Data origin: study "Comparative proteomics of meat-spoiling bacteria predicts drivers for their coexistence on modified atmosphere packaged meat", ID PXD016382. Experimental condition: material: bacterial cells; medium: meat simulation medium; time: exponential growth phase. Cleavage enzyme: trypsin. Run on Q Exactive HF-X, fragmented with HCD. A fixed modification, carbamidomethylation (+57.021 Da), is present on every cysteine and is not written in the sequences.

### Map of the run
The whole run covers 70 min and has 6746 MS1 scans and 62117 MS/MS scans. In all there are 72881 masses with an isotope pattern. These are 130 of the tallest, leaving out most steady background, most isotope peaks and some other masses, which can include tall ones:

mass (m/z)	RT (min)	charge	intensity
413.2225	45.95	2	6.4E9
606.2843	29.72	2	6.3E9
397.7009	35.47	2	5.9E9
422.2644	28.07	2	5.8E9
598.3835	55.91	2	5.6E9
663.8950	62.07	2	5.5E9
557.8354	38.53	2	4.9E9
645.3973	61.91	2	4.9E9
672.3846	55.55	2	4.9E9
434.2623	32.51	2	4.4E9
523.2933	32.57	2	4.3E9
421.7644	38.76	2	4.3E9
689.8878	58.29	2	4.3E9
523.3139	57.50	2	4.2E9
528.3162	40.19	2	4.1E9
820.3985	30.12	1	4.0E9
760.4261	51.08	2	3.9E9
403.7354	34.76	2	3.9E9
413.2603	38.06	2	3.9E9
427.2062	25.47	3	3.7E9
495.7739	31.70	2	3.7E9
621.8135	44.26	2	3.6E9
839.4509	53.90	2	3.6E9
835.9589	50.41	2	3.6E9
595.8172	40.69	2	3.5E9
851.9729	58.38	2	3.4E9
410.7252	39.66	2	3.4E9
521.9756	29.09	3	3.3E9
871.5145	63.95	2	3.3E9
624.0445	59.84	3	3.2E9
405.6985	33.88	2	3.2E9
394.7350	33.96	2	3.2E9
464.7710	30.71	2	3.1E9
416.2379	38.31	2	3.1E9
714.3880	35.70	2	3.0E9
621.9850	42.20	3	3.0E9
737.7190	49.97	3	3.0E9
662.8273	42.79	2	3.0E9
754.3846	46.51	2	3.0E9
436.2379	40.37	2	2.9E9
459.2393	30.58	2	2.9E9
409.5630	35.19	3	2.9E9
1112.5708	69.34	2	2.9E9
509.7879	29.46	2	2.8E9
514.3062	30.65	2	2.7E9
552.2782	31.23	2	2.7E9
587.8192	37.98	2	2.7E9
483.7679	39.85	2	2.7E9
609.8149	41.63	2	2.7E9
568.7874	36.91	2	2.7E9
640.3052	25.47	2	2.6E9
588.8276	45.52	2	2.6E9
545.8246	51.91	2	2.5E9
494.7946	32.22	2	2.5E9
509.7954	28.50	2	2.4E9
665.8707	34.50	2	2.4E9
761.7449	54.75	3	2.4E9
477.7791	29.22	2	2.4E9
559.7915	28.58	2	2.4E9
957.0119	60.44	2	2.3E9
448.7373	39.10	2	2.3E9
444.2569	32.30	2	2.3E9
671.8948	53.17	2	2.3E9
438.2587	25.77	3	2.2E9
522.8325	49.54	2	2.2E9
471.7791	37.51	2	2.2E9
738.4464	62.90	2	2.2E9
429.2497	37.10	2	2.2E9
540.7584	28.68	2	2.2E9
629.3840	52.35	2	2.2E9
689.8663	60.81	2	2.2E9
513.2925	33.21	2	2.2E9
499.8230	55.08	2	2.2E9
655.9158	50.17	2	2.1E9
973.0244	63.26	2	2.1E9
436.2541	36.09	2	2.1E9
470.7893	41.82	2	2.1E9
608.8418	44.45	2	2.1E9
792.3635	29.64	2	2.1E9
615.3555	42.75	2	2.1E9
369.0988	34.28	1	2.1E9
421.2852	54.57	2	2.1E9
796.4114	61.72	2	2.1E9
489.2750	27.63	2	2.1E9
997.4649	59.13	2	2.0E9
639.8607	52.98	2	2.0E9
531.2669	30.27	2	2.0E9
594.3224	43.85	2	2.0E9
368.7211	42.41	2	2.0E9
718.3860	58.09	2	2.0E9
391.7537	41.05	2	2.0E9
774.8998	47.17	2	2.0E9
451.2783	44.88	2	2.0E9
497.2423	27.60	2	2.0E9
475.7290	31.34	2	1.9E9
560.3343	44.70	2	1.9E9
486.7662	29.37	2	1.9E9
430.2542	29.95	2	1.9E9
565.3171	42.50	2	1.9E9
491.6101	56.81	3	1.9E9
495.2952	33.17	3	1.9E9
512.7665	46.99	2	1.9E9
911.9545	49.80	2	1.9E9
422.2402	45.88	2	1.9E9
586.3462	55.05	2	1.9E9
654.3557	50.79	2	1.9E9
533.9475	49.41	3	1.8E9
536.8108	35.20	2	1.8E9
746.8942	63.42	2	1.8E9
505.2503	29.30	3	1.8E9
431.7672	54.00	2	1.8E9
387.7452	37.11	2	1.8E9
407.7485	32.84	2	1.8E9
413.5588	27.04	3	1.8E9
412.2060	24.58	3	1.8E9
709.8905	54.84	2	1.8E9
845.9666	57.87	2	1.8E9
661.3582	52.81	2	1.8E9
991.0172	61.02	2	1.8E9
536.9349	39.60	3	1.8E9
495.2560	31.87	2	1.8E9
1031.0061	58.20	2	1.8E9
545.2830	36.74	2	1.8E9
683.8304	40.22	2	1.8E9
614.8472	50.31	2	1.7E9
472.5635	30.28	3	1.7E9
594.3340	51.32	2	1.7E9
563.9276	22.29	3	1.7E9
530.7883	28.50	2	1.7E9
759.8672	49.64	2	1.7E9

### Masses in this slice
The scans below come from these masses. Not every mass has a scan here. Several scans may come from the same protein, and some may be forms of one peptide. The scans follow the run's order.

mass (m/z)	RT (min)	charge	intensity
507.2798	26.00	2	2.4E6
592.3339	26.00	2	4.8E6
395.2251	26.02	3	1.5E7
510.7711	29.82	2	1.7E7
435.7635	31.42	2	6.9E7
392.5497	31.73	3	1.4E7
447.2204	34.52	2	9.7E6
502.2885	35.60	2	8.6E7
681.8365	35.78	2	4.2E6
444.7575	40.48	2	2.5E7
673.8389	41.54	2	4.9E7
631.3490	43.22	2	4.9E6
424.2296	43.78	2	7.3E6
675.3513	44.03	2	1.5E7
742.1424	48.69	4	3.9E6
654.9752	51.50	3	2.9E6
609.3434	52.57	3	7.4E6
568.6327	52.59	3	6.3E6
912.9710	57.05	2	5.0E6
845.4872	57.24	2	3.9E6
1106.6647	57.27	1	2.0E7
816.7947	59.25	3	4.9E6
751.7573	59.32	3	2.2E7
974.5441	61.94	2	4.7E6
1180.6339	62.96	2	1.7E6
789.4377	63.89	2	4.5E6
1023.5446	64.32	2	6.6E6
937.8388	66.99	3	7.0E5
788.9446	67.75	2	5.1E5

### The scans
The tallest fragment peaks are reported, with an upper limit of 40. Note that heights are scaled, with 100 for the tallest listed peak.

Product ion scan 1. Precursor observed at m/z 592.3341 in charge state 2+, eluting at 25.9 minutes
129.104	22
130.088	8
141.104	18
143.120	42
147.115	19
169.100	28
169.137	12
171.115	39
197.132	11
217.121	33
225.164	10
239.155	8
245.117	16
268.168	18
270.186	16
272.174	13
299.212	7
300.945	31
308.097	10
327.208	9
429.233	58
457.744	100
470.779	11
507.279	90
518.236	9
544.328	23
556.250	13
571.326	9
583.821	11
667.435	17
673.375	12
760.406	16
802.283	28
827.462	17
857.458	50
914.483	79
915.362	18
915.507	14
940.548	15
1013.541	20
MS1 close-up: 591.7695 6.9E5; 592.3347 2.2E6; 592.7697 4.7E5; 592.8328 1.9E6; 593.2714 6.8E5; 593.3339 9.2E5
Suggested sequence: GIVGPSEGSKPR
Confidence: 99%
Protein: Cell division protein FtsK (CKN69_12520, A0A7Z8G4E7)
Marked peaks: 272.174 -> y2+; 544.328 -> y5+; 673.375 -> y6+; 760.406 -> y7+; 857.458 -> y8+; 429.233 -> y8++; 914.483 -> y9+; 457.744 -> y9++; 507.279 -> y10++; 171.115 -> b2+; 270.186 -> b3+; 327.208 -> b4+; 143.120 -> a2+; 299.212 -> a4+; 583.821 -> precursor-NH3++

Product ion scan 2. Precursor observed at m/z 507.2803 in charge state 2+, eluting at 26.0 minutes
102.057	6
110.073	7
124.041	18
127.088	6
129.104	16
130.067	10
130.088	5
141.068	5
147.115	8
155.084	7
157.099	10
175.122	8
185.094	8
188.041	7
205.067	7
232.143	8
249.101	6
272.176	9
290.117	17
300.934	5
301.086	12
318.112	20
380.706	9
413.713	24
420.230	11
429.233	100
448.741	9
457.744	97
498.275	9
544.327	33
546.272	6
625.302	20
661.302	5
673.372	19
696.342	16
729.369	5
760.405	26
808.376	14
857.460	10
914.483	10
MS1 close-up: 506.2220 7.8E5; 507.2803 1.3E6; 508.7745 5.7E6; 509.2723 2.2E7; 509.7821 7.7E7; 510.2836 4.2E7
Compared with scan 1, this peptide measures about 170.11 Da lighter. The two peak together, so the shorter may have broken off the longer in the ion source. Shared peaks include that scan's y2+, y5+, y6+, y7+, y8+, y8++, y9+ and y9++. Moved by the same mass: scan 1's b4+ to 157.099 (b2+ here).
Suggested sequence: VGPSEGSKPR
Confidence: 99%
Protein: Cell division protein FtsK (CKN69_12520, A0A7Z8G4E7)
Marked peaks: 175.122 -> y1+; 272.176 -> y2+; 544.327 -> y5+; 673.372 -> y6+; 760.405 -> y7+; 380.706 -> y7++; 857.460 -> y8+; 429.233 -> y8++; 914.483 -> y9+; 457.744 -> y9++; 157.099 -> b2+; 420.230 -> y8-H2O++; 448.741 -> y9-H2O++; 129.104 -> a2+; 498.275 -> precursor-H2O++; 127.088 -> internal GP-CO; 155.084 -> internal GP; 185.094 -> internal PS; 102.057 -> immonium E

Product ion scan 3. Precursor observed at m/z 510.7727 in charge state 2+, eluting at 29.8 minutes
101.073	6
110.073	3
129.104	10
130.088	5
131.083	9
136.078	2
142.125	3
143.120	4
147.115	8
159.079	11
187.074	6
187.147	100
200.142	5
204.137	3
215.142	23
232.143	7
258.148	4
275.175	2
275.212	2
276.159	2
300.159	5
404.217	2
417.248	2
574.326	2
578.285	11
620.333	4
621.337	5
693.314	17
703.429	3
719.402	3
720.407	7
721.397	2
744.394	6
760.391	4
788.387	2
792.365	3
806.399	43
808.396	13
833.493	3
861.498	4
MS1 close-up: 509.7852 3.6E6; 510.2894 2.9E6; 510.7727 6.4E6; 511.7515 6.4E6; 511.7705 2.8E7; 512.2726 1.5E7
Suggested sequence: TIIDSSGAEK
Confidence: 99%
Protein: Cell division protein FtsK (CKN69_12520, A0A7Z8G4E7)
Marked peaks: 147.115 -> y1+; 276.159 -> y2+; 404.217 -> y4+; 578.285 -> y6+; 693.314 -> y7+; 806.399 -> y8+; 215.142 -> b2+; 129.104 -> y1-H2O+; 130.088 -> y1-NH3+; 258.148 -> y2-H2O+; 788.387 -> y8-H2O+; 187.147 -> a2+

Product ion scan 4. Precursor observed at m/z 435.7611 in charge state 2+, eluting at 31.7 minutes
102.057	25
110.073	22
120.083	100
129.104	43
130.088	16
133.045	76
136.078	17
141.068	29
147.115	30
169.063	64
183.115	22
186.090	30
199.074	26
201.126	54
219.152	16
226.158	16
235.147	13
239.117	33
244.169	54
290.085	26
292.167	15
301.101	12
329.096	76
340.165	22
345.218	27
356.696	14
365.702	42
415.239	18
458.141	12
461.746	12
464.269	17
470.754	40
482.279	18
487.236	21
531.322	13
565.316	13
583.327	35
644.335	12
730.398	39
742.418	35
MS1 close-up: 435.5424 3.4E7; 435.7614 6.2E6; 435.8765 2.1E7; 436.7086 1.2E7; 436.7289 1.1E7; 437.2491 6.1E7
Suggested sequence: KPDIELR
Confidence: 90%
Protein: a variant or close relative of Probable tRNA sulfurtransferase (thiI, A0A7Z8CWH5)
Marked peaks: 742.418 -> y6+; 226.158 -> b2+

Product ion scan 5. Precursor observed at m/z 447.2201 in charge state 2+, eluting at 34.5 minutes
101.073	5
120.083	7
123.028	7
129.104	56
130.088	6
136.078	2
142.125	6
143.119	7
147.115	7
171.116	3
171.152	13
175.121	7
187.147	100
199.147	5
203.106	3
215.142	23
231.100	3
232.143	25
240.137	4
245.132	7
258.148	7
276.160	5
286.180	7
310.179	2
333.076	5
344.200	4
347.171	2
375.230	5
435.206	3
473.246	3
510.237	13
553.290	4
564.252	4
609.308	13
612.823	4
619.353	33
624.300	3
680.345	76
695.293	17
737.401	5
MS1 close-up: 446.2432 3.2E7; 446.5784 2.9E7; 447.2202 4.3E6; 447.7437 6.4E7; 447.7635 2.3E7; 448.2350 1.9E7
Suggested sequence: VVMEMER
Confidence: 90%
Protein: Cell division protein FtsK (CKN69_12520, A0A7Z8G4E7)
Marked peaks: 175.121 -> y1+; 435.206 -> y3+; 564.252 -> y4+; 695.293 -> y5+; 199.147 -> b2+; 171.152 -> a2+

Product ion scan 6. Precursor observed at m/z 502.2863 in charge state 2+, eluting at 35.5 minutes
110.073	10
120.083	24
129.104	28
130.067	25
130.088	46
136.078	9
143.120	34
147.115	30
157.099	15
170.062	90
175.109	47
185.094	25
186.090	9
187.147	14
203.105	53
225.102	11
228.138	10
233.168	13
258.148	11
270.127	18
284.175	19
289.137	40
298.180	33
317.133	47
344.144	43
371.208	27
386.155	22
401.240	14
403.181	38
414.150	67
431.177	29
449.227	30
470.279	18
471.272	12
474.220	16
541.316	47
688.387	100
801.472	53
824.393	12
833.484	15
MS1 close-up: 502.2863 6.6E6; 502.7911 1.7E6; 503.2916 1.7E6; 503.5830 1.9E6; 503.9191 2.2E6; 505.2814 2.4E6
Suggested sequence: TTIFAVSHK
Confidence: 99%
Protein: ATP-dependent protease subunit HslV (hslV, A0A2R8A0D2)
Marked peaks: 147.115 -> y1+; 284.175 -> y2+; 371.208 -> y3+; 470.279 -> y4+; 541.316 -> y5+; 688.387 -> y6+; 801.472 -> y7+; 401.240 -> y7++; 203.105 -> b2+; 129.104 -> y1-H2O+; 130.088 -> y1-NH3+; 185.094 -> b2-H2O+; 298.180 -> b3-H2O+; 175.109 -> a2+; 225.102 -> internal SH; 258.148 -> internal AVS; 110.073 -> immonium H; 120.083 -> immonium F

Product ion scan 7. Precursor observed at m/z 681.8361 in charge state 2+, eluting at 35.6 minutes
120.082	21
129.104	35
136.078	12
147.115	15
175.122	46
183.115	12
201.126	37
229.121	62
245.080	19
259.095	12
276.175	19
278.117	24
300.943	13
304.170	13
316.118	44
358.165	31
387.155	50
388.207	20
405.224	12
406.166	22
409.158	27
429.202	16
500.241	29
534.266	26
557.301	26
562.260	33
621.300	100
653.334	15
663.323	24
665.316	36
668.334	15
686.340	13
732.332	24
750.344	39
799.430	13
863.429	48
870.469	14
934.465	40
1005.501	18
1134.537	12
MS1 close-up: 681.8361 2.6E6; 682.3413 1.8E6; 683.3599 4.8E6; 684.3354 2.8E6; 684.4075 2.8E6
Suggested sequence: IDEAAIEPEM[Oxidation]TK
Confidence: 99%
Protein: Replication initiation control protein YabA (yabA, A0A2R8A3D8)
Marked peaks: 147.115 -> y1+; 621.300 -> y5+; 750.344 -> y6+; 863.429 -> y7+; 934.465 -> y8+; 1005.501 -> y9+; 1134.537 -> y10+; 229.121 -> b2+; 358.165 -> b3+; 429.202 -> b4+; 500.241 -> b5+; 129.104 -> y1-H2O+; 557.301 -> y5-CH4SO+; 686.340 -> y6-CH4SO+; 732.332 -> y6-H2O+; 799.430 -> y7-CH4SO+; 870.469 -> y8-CH4SO+; 201.126 -> a2+; 245.080 -> internal DE; 316.118 -> internal DEA; 387.155 -> internal DEAA

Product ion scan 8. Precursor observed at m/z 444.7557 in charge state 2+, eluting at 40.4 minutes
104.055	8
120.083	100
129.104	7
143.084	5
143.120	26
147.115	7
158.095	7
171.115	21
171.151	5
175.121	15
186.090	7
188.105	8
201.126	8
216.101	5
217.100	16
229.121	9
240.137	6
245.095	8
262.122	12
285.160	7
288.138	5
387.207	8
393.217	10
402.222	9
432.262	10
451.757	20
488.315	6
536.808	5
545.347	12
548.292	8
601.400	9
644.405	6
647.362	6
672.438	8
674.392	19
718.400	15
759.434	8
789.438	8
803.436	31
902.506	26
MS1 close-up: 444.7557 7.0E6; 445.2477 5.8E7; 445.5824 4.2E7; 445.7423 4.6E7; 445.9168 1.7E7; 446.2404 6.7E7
Suggested sequence: VAAVEMIR
Confidence: 90%
Protein: Probable tRNA sulfurtransferase (thiI, A0A7Z8CWH5)
Marked peaks: 175.121 -> y1+; 548.292 -> y4+; 647.362 -> y5+; 718.400 -> y6+; 789.438 -> y7+; 171.115 -> b2+; 158.095 -> y1-NH3+; 402.222 -> y3-NH3+; 143.120 -> a2+; 104.055 -> immonium M
Likely interfering peptide: FNAVVEEIKER, charge 3, m/z 445.25; its peaks: 262.122 -> b2+; 432.262 -> y3+; 545.347 -> y4+; 674.392 -> y5+; 803.436 -> y6+; 902.506 -> y7+

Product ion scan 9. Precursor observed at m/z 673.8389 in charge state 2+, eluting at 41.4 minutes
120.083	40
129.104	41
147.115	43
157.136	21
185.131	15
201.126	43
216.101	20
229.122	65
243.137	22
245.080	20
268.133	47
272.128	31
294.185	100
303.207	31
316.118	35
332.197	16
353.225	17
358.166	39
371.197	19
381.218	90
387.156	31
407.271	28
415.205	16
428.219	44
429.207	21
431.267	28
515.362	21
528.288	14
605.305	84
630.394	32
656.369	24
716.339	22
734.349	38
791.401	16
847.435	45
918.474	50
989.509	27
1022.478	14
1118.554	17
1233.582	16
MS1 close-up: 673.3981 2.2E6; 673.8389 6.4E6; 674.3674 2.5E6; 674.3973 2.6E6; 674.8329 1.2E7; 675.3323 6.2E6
Relative to scan 7, the neutral mass is about 15.99 Da lighter. Recurring here: that scan's b2+, b3+, b4+ and y1+. Shifted by that mass: that scan's y5+ to 605.305, y6+ to 734.349, y7+ to 847.435, y8+ to 918.474, y9+ to 989.509.
Suggested sequence: IDEAAIEPEMTK
Confidence: 99%
Protein: Replication initiation control protein YabA (yabA, A0A2R8A3D8)
Marked peaks: 147.115 -> y1+; 605.305 -> y5+; 734.349 -> y6+; 847.435 -> y7+; 918.474 -> y8+; 989.509 -> y9+; 1118.554 -> y10+; 1233.582 -> y11+; 229.122 -> b2+; 358.166 -> b3+; 429.207 -> b4+; 129.104 -> y1-H2O+; 716.339 -> y6-H2O+; 201.126 -> a2+; 272.128 -> internal EAA; 316.118 -> internal DEA; 387.156 -> internal DEAA

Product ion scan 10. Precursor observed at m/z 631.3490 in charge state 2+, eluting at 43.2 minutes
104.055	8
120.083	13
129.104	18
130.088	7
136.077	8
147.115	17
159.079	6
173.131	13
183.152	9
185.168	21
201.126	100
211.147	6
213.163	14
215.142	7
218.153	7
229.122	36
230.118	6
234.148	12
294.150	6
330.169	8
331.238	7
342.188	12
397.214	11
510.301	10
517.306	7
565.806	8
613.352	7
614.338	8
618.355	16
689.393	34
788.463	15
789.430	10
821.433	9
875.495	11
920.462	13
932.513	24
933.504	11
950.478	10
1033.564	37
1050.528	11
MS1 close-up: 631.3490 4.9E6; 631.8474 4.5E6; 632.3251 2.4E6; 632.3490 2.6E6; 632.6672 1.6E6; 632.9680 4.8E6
Suggested sequence: DITGSVATADLAK
Confidence: 90%
Protein: Cell division protein FtsK (CKN69_12520, A0A7Z8G4E7)
Marked peaks: 147.115 -> y1+; 218.153 -> y2+; 331.238 -> y3+; 517.306 -> y5+; 618.355 -> y6+; 689.393 -> y7+; 788.463 -> y8+; 875.495 -> y9+; 932.513 -> y10+; 1033.564 -> y11+; 229.122 -> b2+; 330.169 -> b3+; 129.104 -> y1-H2O+; 130.088 -> y1-NH3+; 201.126 -> a2+; 159.079 -> internal TG; 215.142 -> internal IT

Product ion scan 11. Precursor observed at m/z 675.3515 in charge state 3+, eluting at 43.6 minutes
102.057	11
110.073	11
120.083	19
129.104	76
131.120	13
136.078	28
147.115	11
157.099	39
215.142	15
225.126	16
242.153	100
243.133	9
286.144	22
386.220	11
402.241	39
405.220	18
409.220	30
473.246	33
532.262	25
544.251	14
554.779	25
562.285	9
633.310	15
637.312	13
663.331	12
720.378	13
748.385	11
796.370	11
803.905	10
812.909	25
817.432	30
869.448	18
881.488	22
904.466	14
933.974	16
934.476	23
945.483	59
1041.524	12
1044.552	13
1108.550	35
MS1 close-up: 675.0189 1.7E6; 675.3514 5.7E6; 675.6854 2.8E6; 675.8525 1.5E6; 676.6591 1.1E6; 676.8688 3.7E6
Suggested sequence: GVEIEAVHFHSPPYTSPR at M+1
Confidence: 99%
Protein: Probable tRNA sulfurtransferase (thiI, A0A7Z8CWH5)
Marked peaks: 720.378 -> y6+; 817.432 -> y7+; 409.220 -> y7++; 904.466 -> y8+; 1041.524 -> y9+; 663.331 -> y11++; 748.385 -> y13++; 812.909 -> y14++; 869.448 -> y15++; 933.974 -> y16++; 157.099 -> b2+; 286.144 -> b3+; 803.905 -> y14-H2O++; 129.104 -> a2+; 102.057 -> immonium E; 110.073 -> immonium H; 120.083 -> immonium F; 136.078 -> immonium Y; 934.476 -> y16++ isotope

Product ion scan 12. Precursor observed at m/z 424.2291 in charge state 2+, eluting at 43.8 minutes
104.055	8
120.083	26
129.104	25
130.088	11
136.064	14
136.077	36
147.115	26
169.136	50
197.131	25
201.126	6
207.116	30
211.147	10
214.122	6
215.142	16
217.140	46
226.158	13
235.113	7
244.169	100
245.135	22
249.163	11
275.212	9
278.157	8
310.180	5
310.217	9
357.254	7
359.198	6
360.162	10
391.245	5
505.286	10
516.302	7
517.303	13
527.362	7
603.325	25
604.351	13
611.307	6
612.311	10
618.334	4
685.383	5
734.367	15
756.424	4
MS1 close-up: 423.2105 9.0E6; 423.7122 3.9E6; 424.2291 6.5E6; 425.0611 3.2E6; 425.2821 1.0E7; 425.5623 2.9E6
Suggested sequence: LMMIDPK
Confidence: 99%
Protein: Cell division protein FtsK (CKN69_12520, A0A7Z8G4E7)
Marked peaks: 147.115 -> y1+; 244.169 -> y2+; 359.198 -> y3+; 603.325 -> y5+; 734.367 -> y6+; 245.135 -> b2+; 129.104 -> y1-H2O+; 130.088 -> y1-NH3+; 226.158 -> y2-H2O+; 217.140 -> a2+; 360.162 -> internal MID; 104.055 -> immonium M

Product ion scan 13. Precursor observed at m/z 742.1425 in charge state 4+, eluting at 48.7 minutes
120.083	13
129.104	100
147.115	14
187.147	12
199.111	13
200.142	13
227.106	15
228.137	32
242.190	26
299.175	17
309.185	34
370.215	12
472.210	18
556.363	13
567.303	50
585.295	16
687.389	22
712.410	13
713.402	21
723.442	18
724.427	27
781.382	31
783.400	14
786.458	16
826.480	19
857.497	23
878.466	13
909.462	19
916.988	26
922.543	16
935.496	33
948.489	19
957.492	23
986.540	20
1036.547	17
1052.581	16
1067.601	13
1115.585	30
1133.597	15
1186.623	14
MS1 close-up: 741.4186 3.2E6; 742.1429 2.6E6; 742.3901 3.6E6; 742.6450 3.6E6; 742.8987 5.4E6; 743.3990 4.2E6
Suggested sequence: LKPASTDLPEPPKEAEEPTGDLNFEIK
Confidence: 90%
Protein: Cell division protein FtsK (CKN69_12520, A0A7Z8G4E7)
Marked peaks: 147.115 -> y1+; 878.466 -> y7+; 935.496 -> y8+; 1036.547 -> y9+; 1133.597 -> y10+; 567.303 -> y10++; 957.492 -> y17++; 242.190 -> b2+; 826.480 -> b8+; 1052.581 -> b10+; 916.988 -> b17++; 129.104 -> y1-H2O+; 1115.585 -> y10-H2O+; 948.489 -> y17-H2O++; 472.210 -> internal PASTD; 585.295 -> internal PASTDL; 120.083 -> immonium F
Likely interfering peptide: LNAAEEAVQEAAIR, charge 2, m/z 742.90; its peaks: 228.137 -> b2+; 299.175 -> b3+; 370.215 -> b4+; 687.389 -> y6+; 786.458 -> y7+; 857.497 -> y8+; 986.540 -> y9+; 1186.623 -> y11+

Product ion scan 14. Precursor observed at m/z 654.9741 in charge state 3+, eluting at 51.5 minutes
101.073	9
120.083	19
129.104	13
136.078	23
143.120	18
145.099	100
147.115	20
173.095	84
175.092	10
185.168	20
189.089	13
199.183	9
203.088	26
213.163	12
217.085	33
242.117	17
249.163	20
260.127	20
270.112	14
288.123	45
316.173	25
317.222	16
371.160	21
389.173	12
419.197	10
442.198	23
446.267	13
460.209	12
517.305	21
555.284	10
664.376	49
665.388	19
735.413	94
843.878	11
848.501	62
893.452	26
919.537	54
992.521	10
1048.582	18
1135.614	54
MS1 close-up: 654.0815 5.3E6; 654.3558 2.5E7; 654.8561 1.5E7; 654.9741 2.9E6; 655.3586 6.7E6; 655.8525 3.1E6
Suggested sequence: LYEDGFHVCNVFYGSR
Confidence: 55%
Protein: Replication initiation control protein YabA (yabA, A0A2R8A3D8), if the peptide is right
Marked peaks: 843.878 -> y14++; 249.163 -> a2+; 120.083 -> immonium F; 136.078 -> immonium Y

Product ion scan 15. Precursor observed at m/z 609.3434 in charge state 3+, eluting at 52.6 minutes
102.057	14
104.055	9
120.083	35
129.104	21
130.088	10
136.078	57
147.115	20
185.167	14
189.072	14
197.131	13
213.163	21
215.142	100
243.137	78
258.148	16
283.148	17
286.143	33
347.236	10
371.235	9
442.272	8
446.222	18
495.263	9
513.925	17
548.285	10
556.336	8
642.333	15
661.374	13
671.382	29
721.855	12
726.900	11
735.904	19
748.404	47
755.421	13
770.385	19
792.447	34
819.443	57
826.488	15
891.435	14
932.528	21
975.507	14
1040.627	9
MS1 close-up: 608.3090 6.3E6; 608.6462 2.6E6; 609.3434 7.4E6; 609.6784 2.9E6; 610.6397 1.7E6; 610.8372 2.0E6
Suggested sequence: LELETEATLHQITSLK
Confidence: 90%
Protein: Replication initiation control protein YabA (yabA, A0A2R8A3D8)
Marked peaks: 147.115 -> y1+; 347.236 -> y3+; 826.488 -> y7+; 1040.627 -> y9+; 556.336 -> y10++; 671.382 -> y12++; 735.904 -> y13++; 792.447 -> y14++; 243.137 -> b2+; 129.104 -> y1-H2O+; 130.088 -> y1-NH3+; 726.900 -> y13-H2O++; 215.142 -> a2+; 102.057 -> immonium E
Likely interfering peptide: EIGYLFGQYK, charge 2, m/z 609.32; its peaks: 495.263 -> y4+; 642.333 -> y5+; 755.421 -> y6+; 975.507 -> y8+

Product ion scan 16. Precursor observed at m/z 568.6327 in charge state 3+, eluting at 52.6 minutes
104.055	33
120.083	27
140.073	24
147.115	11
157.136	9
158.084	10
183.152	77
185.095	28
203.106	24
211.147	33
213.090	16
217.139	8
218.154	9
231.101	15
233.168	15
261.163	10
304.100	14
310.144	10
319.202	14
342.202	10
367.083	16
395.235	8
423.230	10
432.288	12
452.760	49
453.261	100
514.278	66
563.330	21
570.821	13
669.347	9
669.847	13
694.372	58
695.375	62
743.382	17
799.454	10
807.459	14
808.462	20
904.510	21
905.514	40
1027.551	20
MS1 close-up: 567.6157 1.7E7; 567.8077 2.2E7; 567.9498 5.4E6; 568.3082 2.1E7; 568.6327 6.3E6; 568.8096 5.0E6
Suggested sequence: GDMLFLPMGENKPVR
Confidence: 90%
Protein: Cell division protein FtsK (CKN69_12520, A0A7Z8G4E7)
Marked peaks: 799.454 -> y7+; 1027.551 -> y9+; 514.278 -> y9++; 570.821 -> y10++; 304.100 -> b3+; 104.055 -> immonium M; 120.083 -> immonium F

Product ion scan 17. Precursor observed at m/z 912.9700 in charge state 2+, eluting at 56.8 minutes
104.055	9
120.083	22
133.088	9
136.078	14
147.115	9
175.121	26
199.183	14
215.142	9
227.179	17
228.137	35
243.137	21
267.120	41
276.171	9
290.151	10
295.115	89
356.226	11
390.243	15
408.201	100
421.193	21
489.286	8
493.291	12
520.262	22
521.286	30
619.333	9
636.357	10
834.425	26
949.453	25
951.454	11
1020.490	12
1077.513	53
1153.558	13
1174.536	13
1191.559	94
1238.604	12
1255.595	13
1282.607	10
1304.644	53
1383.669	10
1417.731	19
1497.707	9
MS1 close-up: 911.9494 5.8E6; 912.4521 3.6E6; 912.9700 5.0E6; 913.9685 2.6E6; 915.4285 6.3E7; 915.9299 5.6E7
Suggested sequence: MYLLLNGADSQVVMDR
Confidence: 99%
Protein: Probable tRNA sulfurtransferase (thiI, A0A7Z8CWH5)
Marked peaks: 175.121 -> y1+; 290.151 -> y2+; 421.193 -> y3+; 520.262 -> y4+; 619.333 -> y5+; 834.425 -> y7+; 949.453 -> y8+; 1020.490 -> y9+; 1077.513 -> y10+; 1191.559 -> y11+; 1304.644 -> y12+; 1417.731 -> y13+; 295.115 -> b2+; 408.201 -> b3+; 521.286 -> b4+; 1174.536 -> y11-NH3+; 267.120 -> a2+; 493.291 -> a4+; 199.183 -> internal LL-CO; 227.179 -> internal LL; 228.137 -> internal LN; 390.243 -> internal YLL; 104.055 -> immonium M; 136.078 -> immonium Y

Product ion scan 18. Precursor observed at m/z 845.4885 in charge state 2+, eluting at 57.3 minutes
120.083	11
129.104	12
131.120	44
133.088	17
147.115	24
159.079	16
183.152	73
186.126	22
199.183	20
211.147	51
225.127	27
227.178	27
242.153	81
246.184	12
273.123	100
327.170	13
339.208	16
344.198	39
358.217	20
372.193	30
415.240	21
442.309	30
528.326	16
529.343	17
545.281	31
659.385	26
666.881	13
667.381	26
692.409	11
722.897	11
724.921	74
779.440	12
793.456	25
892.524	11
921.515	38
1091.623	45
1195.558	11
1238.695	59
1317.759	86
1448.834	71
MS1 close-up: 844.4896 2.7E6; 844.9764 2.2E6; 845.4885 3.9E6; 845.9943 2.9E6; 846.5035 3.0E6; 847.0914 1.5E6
Suggested sequence: LQPIFGIQTYSPVVK
Confidence: 90%
Protein: Probable tRNA sulfurtransferase (thiI, A0A7Z8CWH5)
Marked peaks: 147.115 -> y1+; 246.184 -> y2+; 442.309 -> y4+; 529.343 -> y5+; 692.409 -> y6+; 793.456 -> y7+; 921.515 -> y8+; 1091.623 -> y10+; 1238.695 -> y11+; 1448.834 -> y13+; 724.921 -> y13++; 242.153 -> b2+; 339.208 -> b3+; 129.104 -> y1-H2O+; 225.127 -> b2-NH3+; 183.152 -> internal PI-CO; 211.147 -> internal PI; 358.217 -> internal PIF; 415.240 -> internal PIFG; 528.326 -> internal PIFGI; 120.083 -> immonium F

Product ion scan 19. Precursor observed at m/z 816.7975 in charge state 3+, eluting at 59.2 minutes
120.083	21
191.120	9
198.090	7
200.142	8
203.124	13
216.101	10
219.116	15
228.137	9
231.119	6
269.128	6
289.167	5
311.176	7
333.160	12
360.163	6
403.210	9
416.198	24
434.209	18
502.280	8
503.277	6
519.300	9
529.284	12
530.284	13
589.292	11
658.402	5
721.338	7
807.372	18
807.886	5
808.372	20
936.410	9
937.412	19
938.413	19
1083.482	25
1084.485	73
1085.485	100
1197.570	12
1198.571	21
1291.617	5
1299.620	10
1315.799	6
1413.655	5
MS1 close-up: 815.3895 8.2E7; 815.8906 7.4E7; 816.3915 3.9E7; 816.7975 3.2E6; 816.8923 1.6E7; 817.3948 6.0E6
Suggested sequence: MVELNVYNGIPHLLTPVVTNPK
Confidence: 60%
Protein: Cell division protein FtsK (CKN69_12520, A0A7Z8G4E7), if the peptide is right
Marked peaks: 1315.799 -> y12+; 658.402 -> y12++; 231.119 -> b2+; 360.163 -> b3+; 203.124 -> a2+

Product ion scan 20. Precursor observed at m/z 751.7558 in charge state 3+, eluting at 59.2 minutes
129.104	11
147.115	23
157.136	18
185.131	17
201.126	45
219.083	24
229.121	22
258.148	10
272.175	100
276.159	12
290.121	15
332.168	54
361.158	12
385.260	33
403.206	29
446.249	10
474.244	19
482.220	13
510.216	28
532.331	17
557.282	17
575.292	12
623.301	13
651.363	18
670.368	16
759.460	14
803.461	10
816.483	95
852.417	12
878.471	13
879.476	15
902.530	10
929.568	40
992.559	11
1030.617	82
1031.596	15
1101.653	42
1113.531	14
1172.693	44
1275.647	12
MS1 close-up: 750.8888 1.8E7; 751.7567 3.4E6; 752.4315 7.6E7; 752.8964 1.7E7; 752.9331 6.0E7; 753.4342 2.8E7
Suggested sequence: DIIEAQPLHPENLLEVPLGR
Confidence: 45%
Other candidates: SGTTTEPSIAFRVFKQLLEK at M+1 - 5%
Protein: Cell division protein FtsK (CKN69_12520, A0A7Z8G4E7), if the peptide is right
Marked peaks for the first candidate: 229.121 -> b2+; 201.126 -> a2+

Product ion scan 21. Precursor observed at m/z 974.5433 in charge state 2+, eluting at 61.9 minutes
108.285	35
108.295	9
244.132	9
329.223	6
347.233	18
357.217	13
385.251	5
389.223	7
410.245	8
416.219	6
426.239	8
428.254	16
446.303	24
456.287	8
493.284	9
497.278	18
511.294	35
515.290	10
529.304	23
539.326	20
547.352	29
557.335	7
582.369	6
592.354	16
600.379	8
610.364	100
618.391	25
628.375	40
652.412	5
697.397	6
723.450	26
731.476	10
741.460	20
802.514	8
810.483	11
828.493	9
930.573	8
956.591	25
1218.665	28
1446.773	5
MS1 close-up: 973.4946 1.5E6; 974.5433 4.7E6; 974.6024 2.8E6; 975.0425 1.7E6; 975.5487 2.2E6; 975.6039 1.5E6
Suggested sequence: AFIGIEVPNSEVSIVAFR
Confidence: 60%
Protein: Cell division protein FtsK (CKN69_12520, A0A7Z8G4E7), if the peptide is right
Marked peaks: 1218.665 -> y11+; 1446.773 -> y13+; 389.223 -> b4+

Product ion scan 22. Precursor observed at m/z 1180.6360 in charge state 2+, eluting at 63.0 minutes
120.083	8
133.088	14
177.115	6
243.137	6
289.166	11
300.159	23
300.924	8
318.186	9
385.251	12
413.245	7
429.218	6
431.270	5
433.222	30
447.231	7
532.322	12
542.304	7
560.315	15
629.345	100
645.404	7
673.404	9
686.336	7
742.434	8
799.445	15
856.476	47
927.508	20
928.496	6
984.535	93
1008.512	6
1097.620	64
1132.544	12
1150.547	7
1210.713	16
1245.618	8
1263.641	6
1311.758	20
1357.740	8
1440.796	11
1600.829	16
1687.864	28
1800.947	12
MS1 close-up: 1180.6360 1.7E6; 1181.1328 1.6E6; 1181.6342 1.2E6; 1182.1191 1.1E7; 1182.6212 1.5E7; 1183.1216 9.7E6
Suggested sequence: LEGLFLSCETIIGAGGLPVGSGGR
Confidence: 50%
Other candidates: LEGLFLSCETILGAGGLPVGSGGR - 50%
Protein: Probable tRNA sulfurtransferase (thiI, A0A7Z8CWH5)
Marked peaks for the first candidate: 289.166 -> y3+; 433.222 -> y5+; 629.345 -> y7+; 742.434 -> y8+; 799.445 -> y9+; 856.476 -> y10+; 927.508 -> y11+; 984.535 -> y12+; 1097.620 -> y13+; 1210.713 -> y14+; 1311.758 -> y15+; 1440.796 -> y16+; 1600.829 -> y17+; 1687.864 -> y18+; 1800.947 -> y19+; 243.137 -> b2+; 300.159 -> b3+; 413.245 -> b4+; 560.315 -> b5+; 673.404 -> b6+; 1150.547 -> b10+; 1263.641 -> b11+; 542.304 -> b5-H2O+; 1132.544 -> b10-H2O+; 1245.618 -> b11-H2O+; 385.251 -> a4+; 532.322 -> a5+; 645.404 -> a6+; 318.186 -> internal GLF; 431.270 -> internal GLFL; 447.231 -> internal EGLF; 120.083 -> immonium F

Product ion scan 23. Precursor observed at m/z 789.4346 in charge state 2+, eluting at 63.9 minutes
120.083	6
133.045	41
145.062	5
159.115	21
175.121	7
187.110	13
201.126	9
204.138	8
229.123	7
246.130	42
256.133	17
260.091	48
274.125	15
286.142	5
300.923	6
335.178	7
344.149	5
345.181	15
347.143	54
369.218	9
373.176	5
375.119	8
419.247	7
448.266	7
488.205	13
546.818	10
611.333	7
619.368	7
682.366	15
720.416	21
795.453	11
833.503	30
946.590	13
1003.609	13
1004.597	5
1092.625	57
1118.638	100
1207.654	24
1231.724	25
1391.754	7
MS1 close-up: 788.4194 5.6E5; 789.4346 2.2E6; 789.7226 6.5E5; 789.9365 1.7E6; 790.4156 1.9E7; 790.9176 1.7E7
Suggested sequence: SVCIN[Deamidated]GIITSILMR
Confidence: 99%
Protein: Cell division protein FtsK (CKN69_12520, A0A7Z8G4E7)
Marked peaks: 175.121 -> y1+; 419.247 -> y3+; 619.368 -> y5+; 720.416 -> y6+; 833.503 -> y7+; 946.590 -> y8+; 1003.609 -> y9+; 1118.638 -> y10+; 1231.724 -> y11+; 1391.754 -> y12+; 187.110 -> b2+; 347.143 -> b3+; 159.115 -> a2+; 201.126 -> internal SI; 229.123 -> internal IN[Deamidated]; 246.130 -> internal CI-CO; 274.125 -> internal CI; 286.142 -> internal IN[Deamidated]G; 133.045 -> immonium C(cam)

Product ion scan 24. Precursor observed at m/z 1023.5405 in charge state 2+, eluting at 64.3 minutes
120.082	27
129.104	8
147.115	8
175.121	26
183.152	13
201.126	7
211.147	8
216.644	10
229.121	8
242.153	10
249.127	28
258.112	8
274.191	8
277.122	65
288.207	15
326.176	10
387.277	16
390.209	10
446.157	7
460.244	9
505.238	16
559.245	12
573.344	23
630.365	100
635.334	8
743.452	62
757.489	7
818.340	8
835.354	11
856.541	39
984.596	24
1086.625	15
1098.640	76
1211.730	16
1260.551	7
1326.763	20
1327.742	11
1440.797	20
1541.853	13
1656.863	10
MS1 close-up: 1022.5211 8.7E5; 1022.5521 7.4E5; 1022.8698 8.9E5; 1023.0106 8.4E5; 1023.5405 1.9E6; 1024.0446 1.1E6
Suggested sequence: FELDTNDINQLLGGEVLR
Confidence: 99%
Protein: Probable tRNA sulfurtransferase (thiI, A0A7Z8CWH5)
Marked peaks: 175.121 -> y1+; 288.207 -> y2+; 387.277 -> y3+; 573.344 -> y5+; 630.365 -> y6+; 743.452 -> y7+; 856.541 -> y8+; 984.596 -> y9+; 1098.640 -> y10+; 1211.730 -> y11+; 1326.763 -> y12+; 1440.797 -> y13+; 1541.853 -> y14+; 1656.863 -> y15+; 277.122 -> b2+; 390.209 -> b3+; 505.238 -> b4+; 835.354 -> b7+; 818.340 -> b7-NH3+; 249.127 -> a2+; 201.126 -> internal LD-CO; 229.121 -> internal LD; 242.153 -> internal QL; 446.157 -> internal DTND; 120.082 -> immonium F

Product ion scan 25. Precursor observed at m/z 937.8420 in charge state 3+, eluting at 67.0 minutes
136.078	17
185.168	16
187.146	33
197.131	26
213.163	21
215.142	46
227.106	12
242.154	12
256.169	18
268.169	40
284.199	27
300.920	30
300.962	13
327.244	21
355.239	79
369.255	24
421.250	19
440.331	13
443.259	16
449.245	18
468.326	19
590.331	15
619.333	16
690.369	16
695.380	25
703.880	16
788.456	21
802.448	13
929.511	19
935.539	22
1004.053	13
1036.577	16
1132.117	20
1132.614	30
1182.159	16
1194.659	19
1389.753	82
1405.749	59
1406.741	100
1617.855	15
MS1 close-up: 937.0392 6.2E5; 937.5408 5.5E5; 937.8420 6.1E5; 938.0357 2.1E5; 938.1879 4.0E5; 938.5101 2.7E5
Suggested sequence: LTAYVGSIQ[Deamidated]FIEVPFTEIQEEIKR
Confidence: 80%
Protein: Probable tRNA sulfurtransferase (thiI, A0A7Z8CWH5), if the peptide is right
Marked peaks: 802.448 -> y6+; 1389.753 -> y11+; 695.380 -> y11++; 1617.855 -> y13+; 1132.614 -> y19++; 1182.159 -> y20++; 215.142 -> b2+; 449.245 -> b4+; 1194.659 -> b11+; 197.131 -> b2-H2O+; 268.169 -> b3-H2O+; 1405.749 -> b13-NH3+; 187.146 -> a2+; 421.250 -> a4+; 242.154 -> internal IQ; 136.078 -> immonium Y; 1406.741 -> b13-NH3+ isotope

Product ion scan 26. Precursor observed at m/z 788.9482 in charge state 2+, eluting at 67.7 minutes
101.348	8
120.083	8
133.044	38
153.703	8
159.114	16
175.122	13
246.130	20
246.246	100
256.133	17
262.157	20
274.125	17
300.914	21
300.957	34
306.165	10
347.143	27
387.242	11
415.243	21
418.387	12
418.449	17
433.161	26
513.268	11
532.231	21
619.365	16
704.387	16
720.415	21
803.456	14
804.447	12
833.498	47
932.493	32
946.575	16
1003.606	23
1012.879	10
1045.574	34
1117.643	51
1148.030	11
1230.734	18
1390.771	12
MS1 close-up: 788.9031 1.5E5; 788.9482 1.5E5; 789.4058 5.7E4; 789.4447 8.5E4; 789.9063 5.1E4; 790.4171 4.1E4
Against scan 23, this peptide measures about 0.97 Da lighter. Recurring here: that scan's b3+, y1+, y5+, y6+, y7+, y8+ and y9+. Shifted by that mass: scan 23's y10+ to 1117.643, y11+ to 1230.734, y12+ to 1390.771.
Suggested sequence: SVCINGIITSILMR
Confidence: 90%
Protein: Cell division protein FtsK (CKN69_12520, A0A7Z8G4E7)
Marked peaks: 175.122 -> y1+; 306.165 -> y2+; 619.365 -> y5+; 720.415 -> y6+; 833.498 -> y7+; 946.575 -> y8+; 1003.606 -> y9+; 1117.643 -> y10+; 1230.734 -> y11+; 1390.771 -> y12+; 347.143 -> b3+; 159.114 -> a2+; 133.044 -> immonium C(cam)
Likely interfering peptide: DTTDVIEVMEAVVR, charge 2, m/z 788.91; its peaks: 433.161 -> b4+; 532.231 -> b5+; 704.387 -> y6+; 803.456 -> y7+; 932.493 -> y8+; 1045.574 -> y9+

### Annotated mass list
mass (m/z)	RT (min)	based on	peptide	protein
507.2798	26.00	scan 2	VGPSEGSKPR	Cell division protein FtsK (A0A7Z8G4E7)
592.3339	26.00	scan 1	GIVGPSEGSKPR	Cell division protein FtsK (A0A7Z8G4E7)
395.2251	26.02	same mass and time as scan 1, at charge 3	GIVGPSEGSKPR	Cell division protein FtsK (A0A7Z8G4E7)
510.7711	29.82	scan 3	TIIDSSGAEK	Cell division protein FtsK (A0A7Z8G4E7)
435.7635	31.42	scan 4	KPDIELR	a variant or close relative of thiI
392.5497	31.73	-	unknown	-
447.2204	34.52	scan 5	VVMEMER	Cell division protein FtsK (A0A7Z8G4E7)
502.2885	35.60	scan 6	TTIFAVSHK	hslV
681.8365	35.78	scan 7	IDEAAIEPEM[Oxidation]TK	yabA
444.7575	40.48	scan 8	VAAVEMIR	thiI
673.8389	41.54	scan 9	IDEAAIEPEMTK	yabA
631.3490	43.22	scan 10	DITGSVATADLAK	Cell division protein FtsK (A0A7Z8G4E7)
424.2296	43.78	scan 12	LMMIDPK	Cell division protein FtsK (A0A7Z8G4E7)
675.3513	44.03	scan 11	GVEIEAVHFHSPPYTSPR at M+1	thiI
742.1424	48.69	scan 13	LKPASTDLPEPPKEAEEPTGDLNFEIK	Cell division protein FtsK (A0A7Z8G4E7)
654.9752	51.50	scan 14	LYEDGFHVCNVFYGSR (uncertain)	yabA, if the peptide is right
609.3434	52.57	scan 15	LELETEATLHQITSLK	yabA
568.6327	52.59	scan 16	GDMLFLPMGENKPVR	Cell division protein FtsK (A0A7Z8G4E7)
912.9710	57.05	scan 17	MYLLLNGADSQVVMDR	thiI
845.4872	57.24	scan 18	LQPIFGIQTYSPVVK	thiI
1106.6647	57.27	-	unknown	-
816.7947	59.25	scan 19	MVELNVYNGIPHLLTPVVTNPK (uncertain)	Cell division protein FtsK (A0A7Z8G4E7), if the peptide is right
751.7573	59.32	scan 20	DIIEAQPLHPENLLEVPLGR (only a guess)	Cell division protein FtsK (A0A7Z8G4E7), if the peptide is right
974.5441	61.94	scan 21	AFIGIEVPNSEVSIVAFR (uncertain)	Cell division protein FtsK (A0A7Z8G4E7), if the peptide is right
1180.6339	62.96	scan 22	LEGLFLSCETIIGAGGLPVGSGGR (I or L uncertain)	thiI
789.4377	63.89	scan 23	SVCIN[Deamidated]GIITSILMR	Cell division protein FtsK (A0A7Z8G4E7)
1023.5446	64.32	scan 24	FELDTNDINQLLGGEVLR	thiI
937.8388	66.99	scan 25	LTAYVGSIQ[Deamidated]FIEVPFTEIQEEIKR (uncertain)	thiI, if the peptide is right
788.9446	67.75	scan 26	SVCINGIITSILMR	Cell division protein FtsK (A0A7Z8G4E7)

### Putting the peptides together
- Scans 1, 2, 3, 5, 10, 12, 13, 16, 23 and 26: 9 peptides of Cell division protein FtsK (CKN69_12520, A0A7Z8G4E7). These scans cover residues 269-295, 435-447, 462-475, 483-489, 520-526, 635-644, 649-663 and 751-762 of its 781 residues. Scans 19, 20 and 21 may belong here too.
- Scans 4, 8, 11, 17, 18, 22 and 24: 7 peptides of Probable tRNA sulfurtransferase (thiI, A0A7Z8CWH5) or of its close relatives. Scan 25 may belong here too.
- Scans 7, 9 and 15: 2 peptides of Replication initiation control protein YabA (yabA, A0A2R8A3D8). These scans cover residues 13-28 and 61-72 of its 114 residues. Scan 14 may belong here too.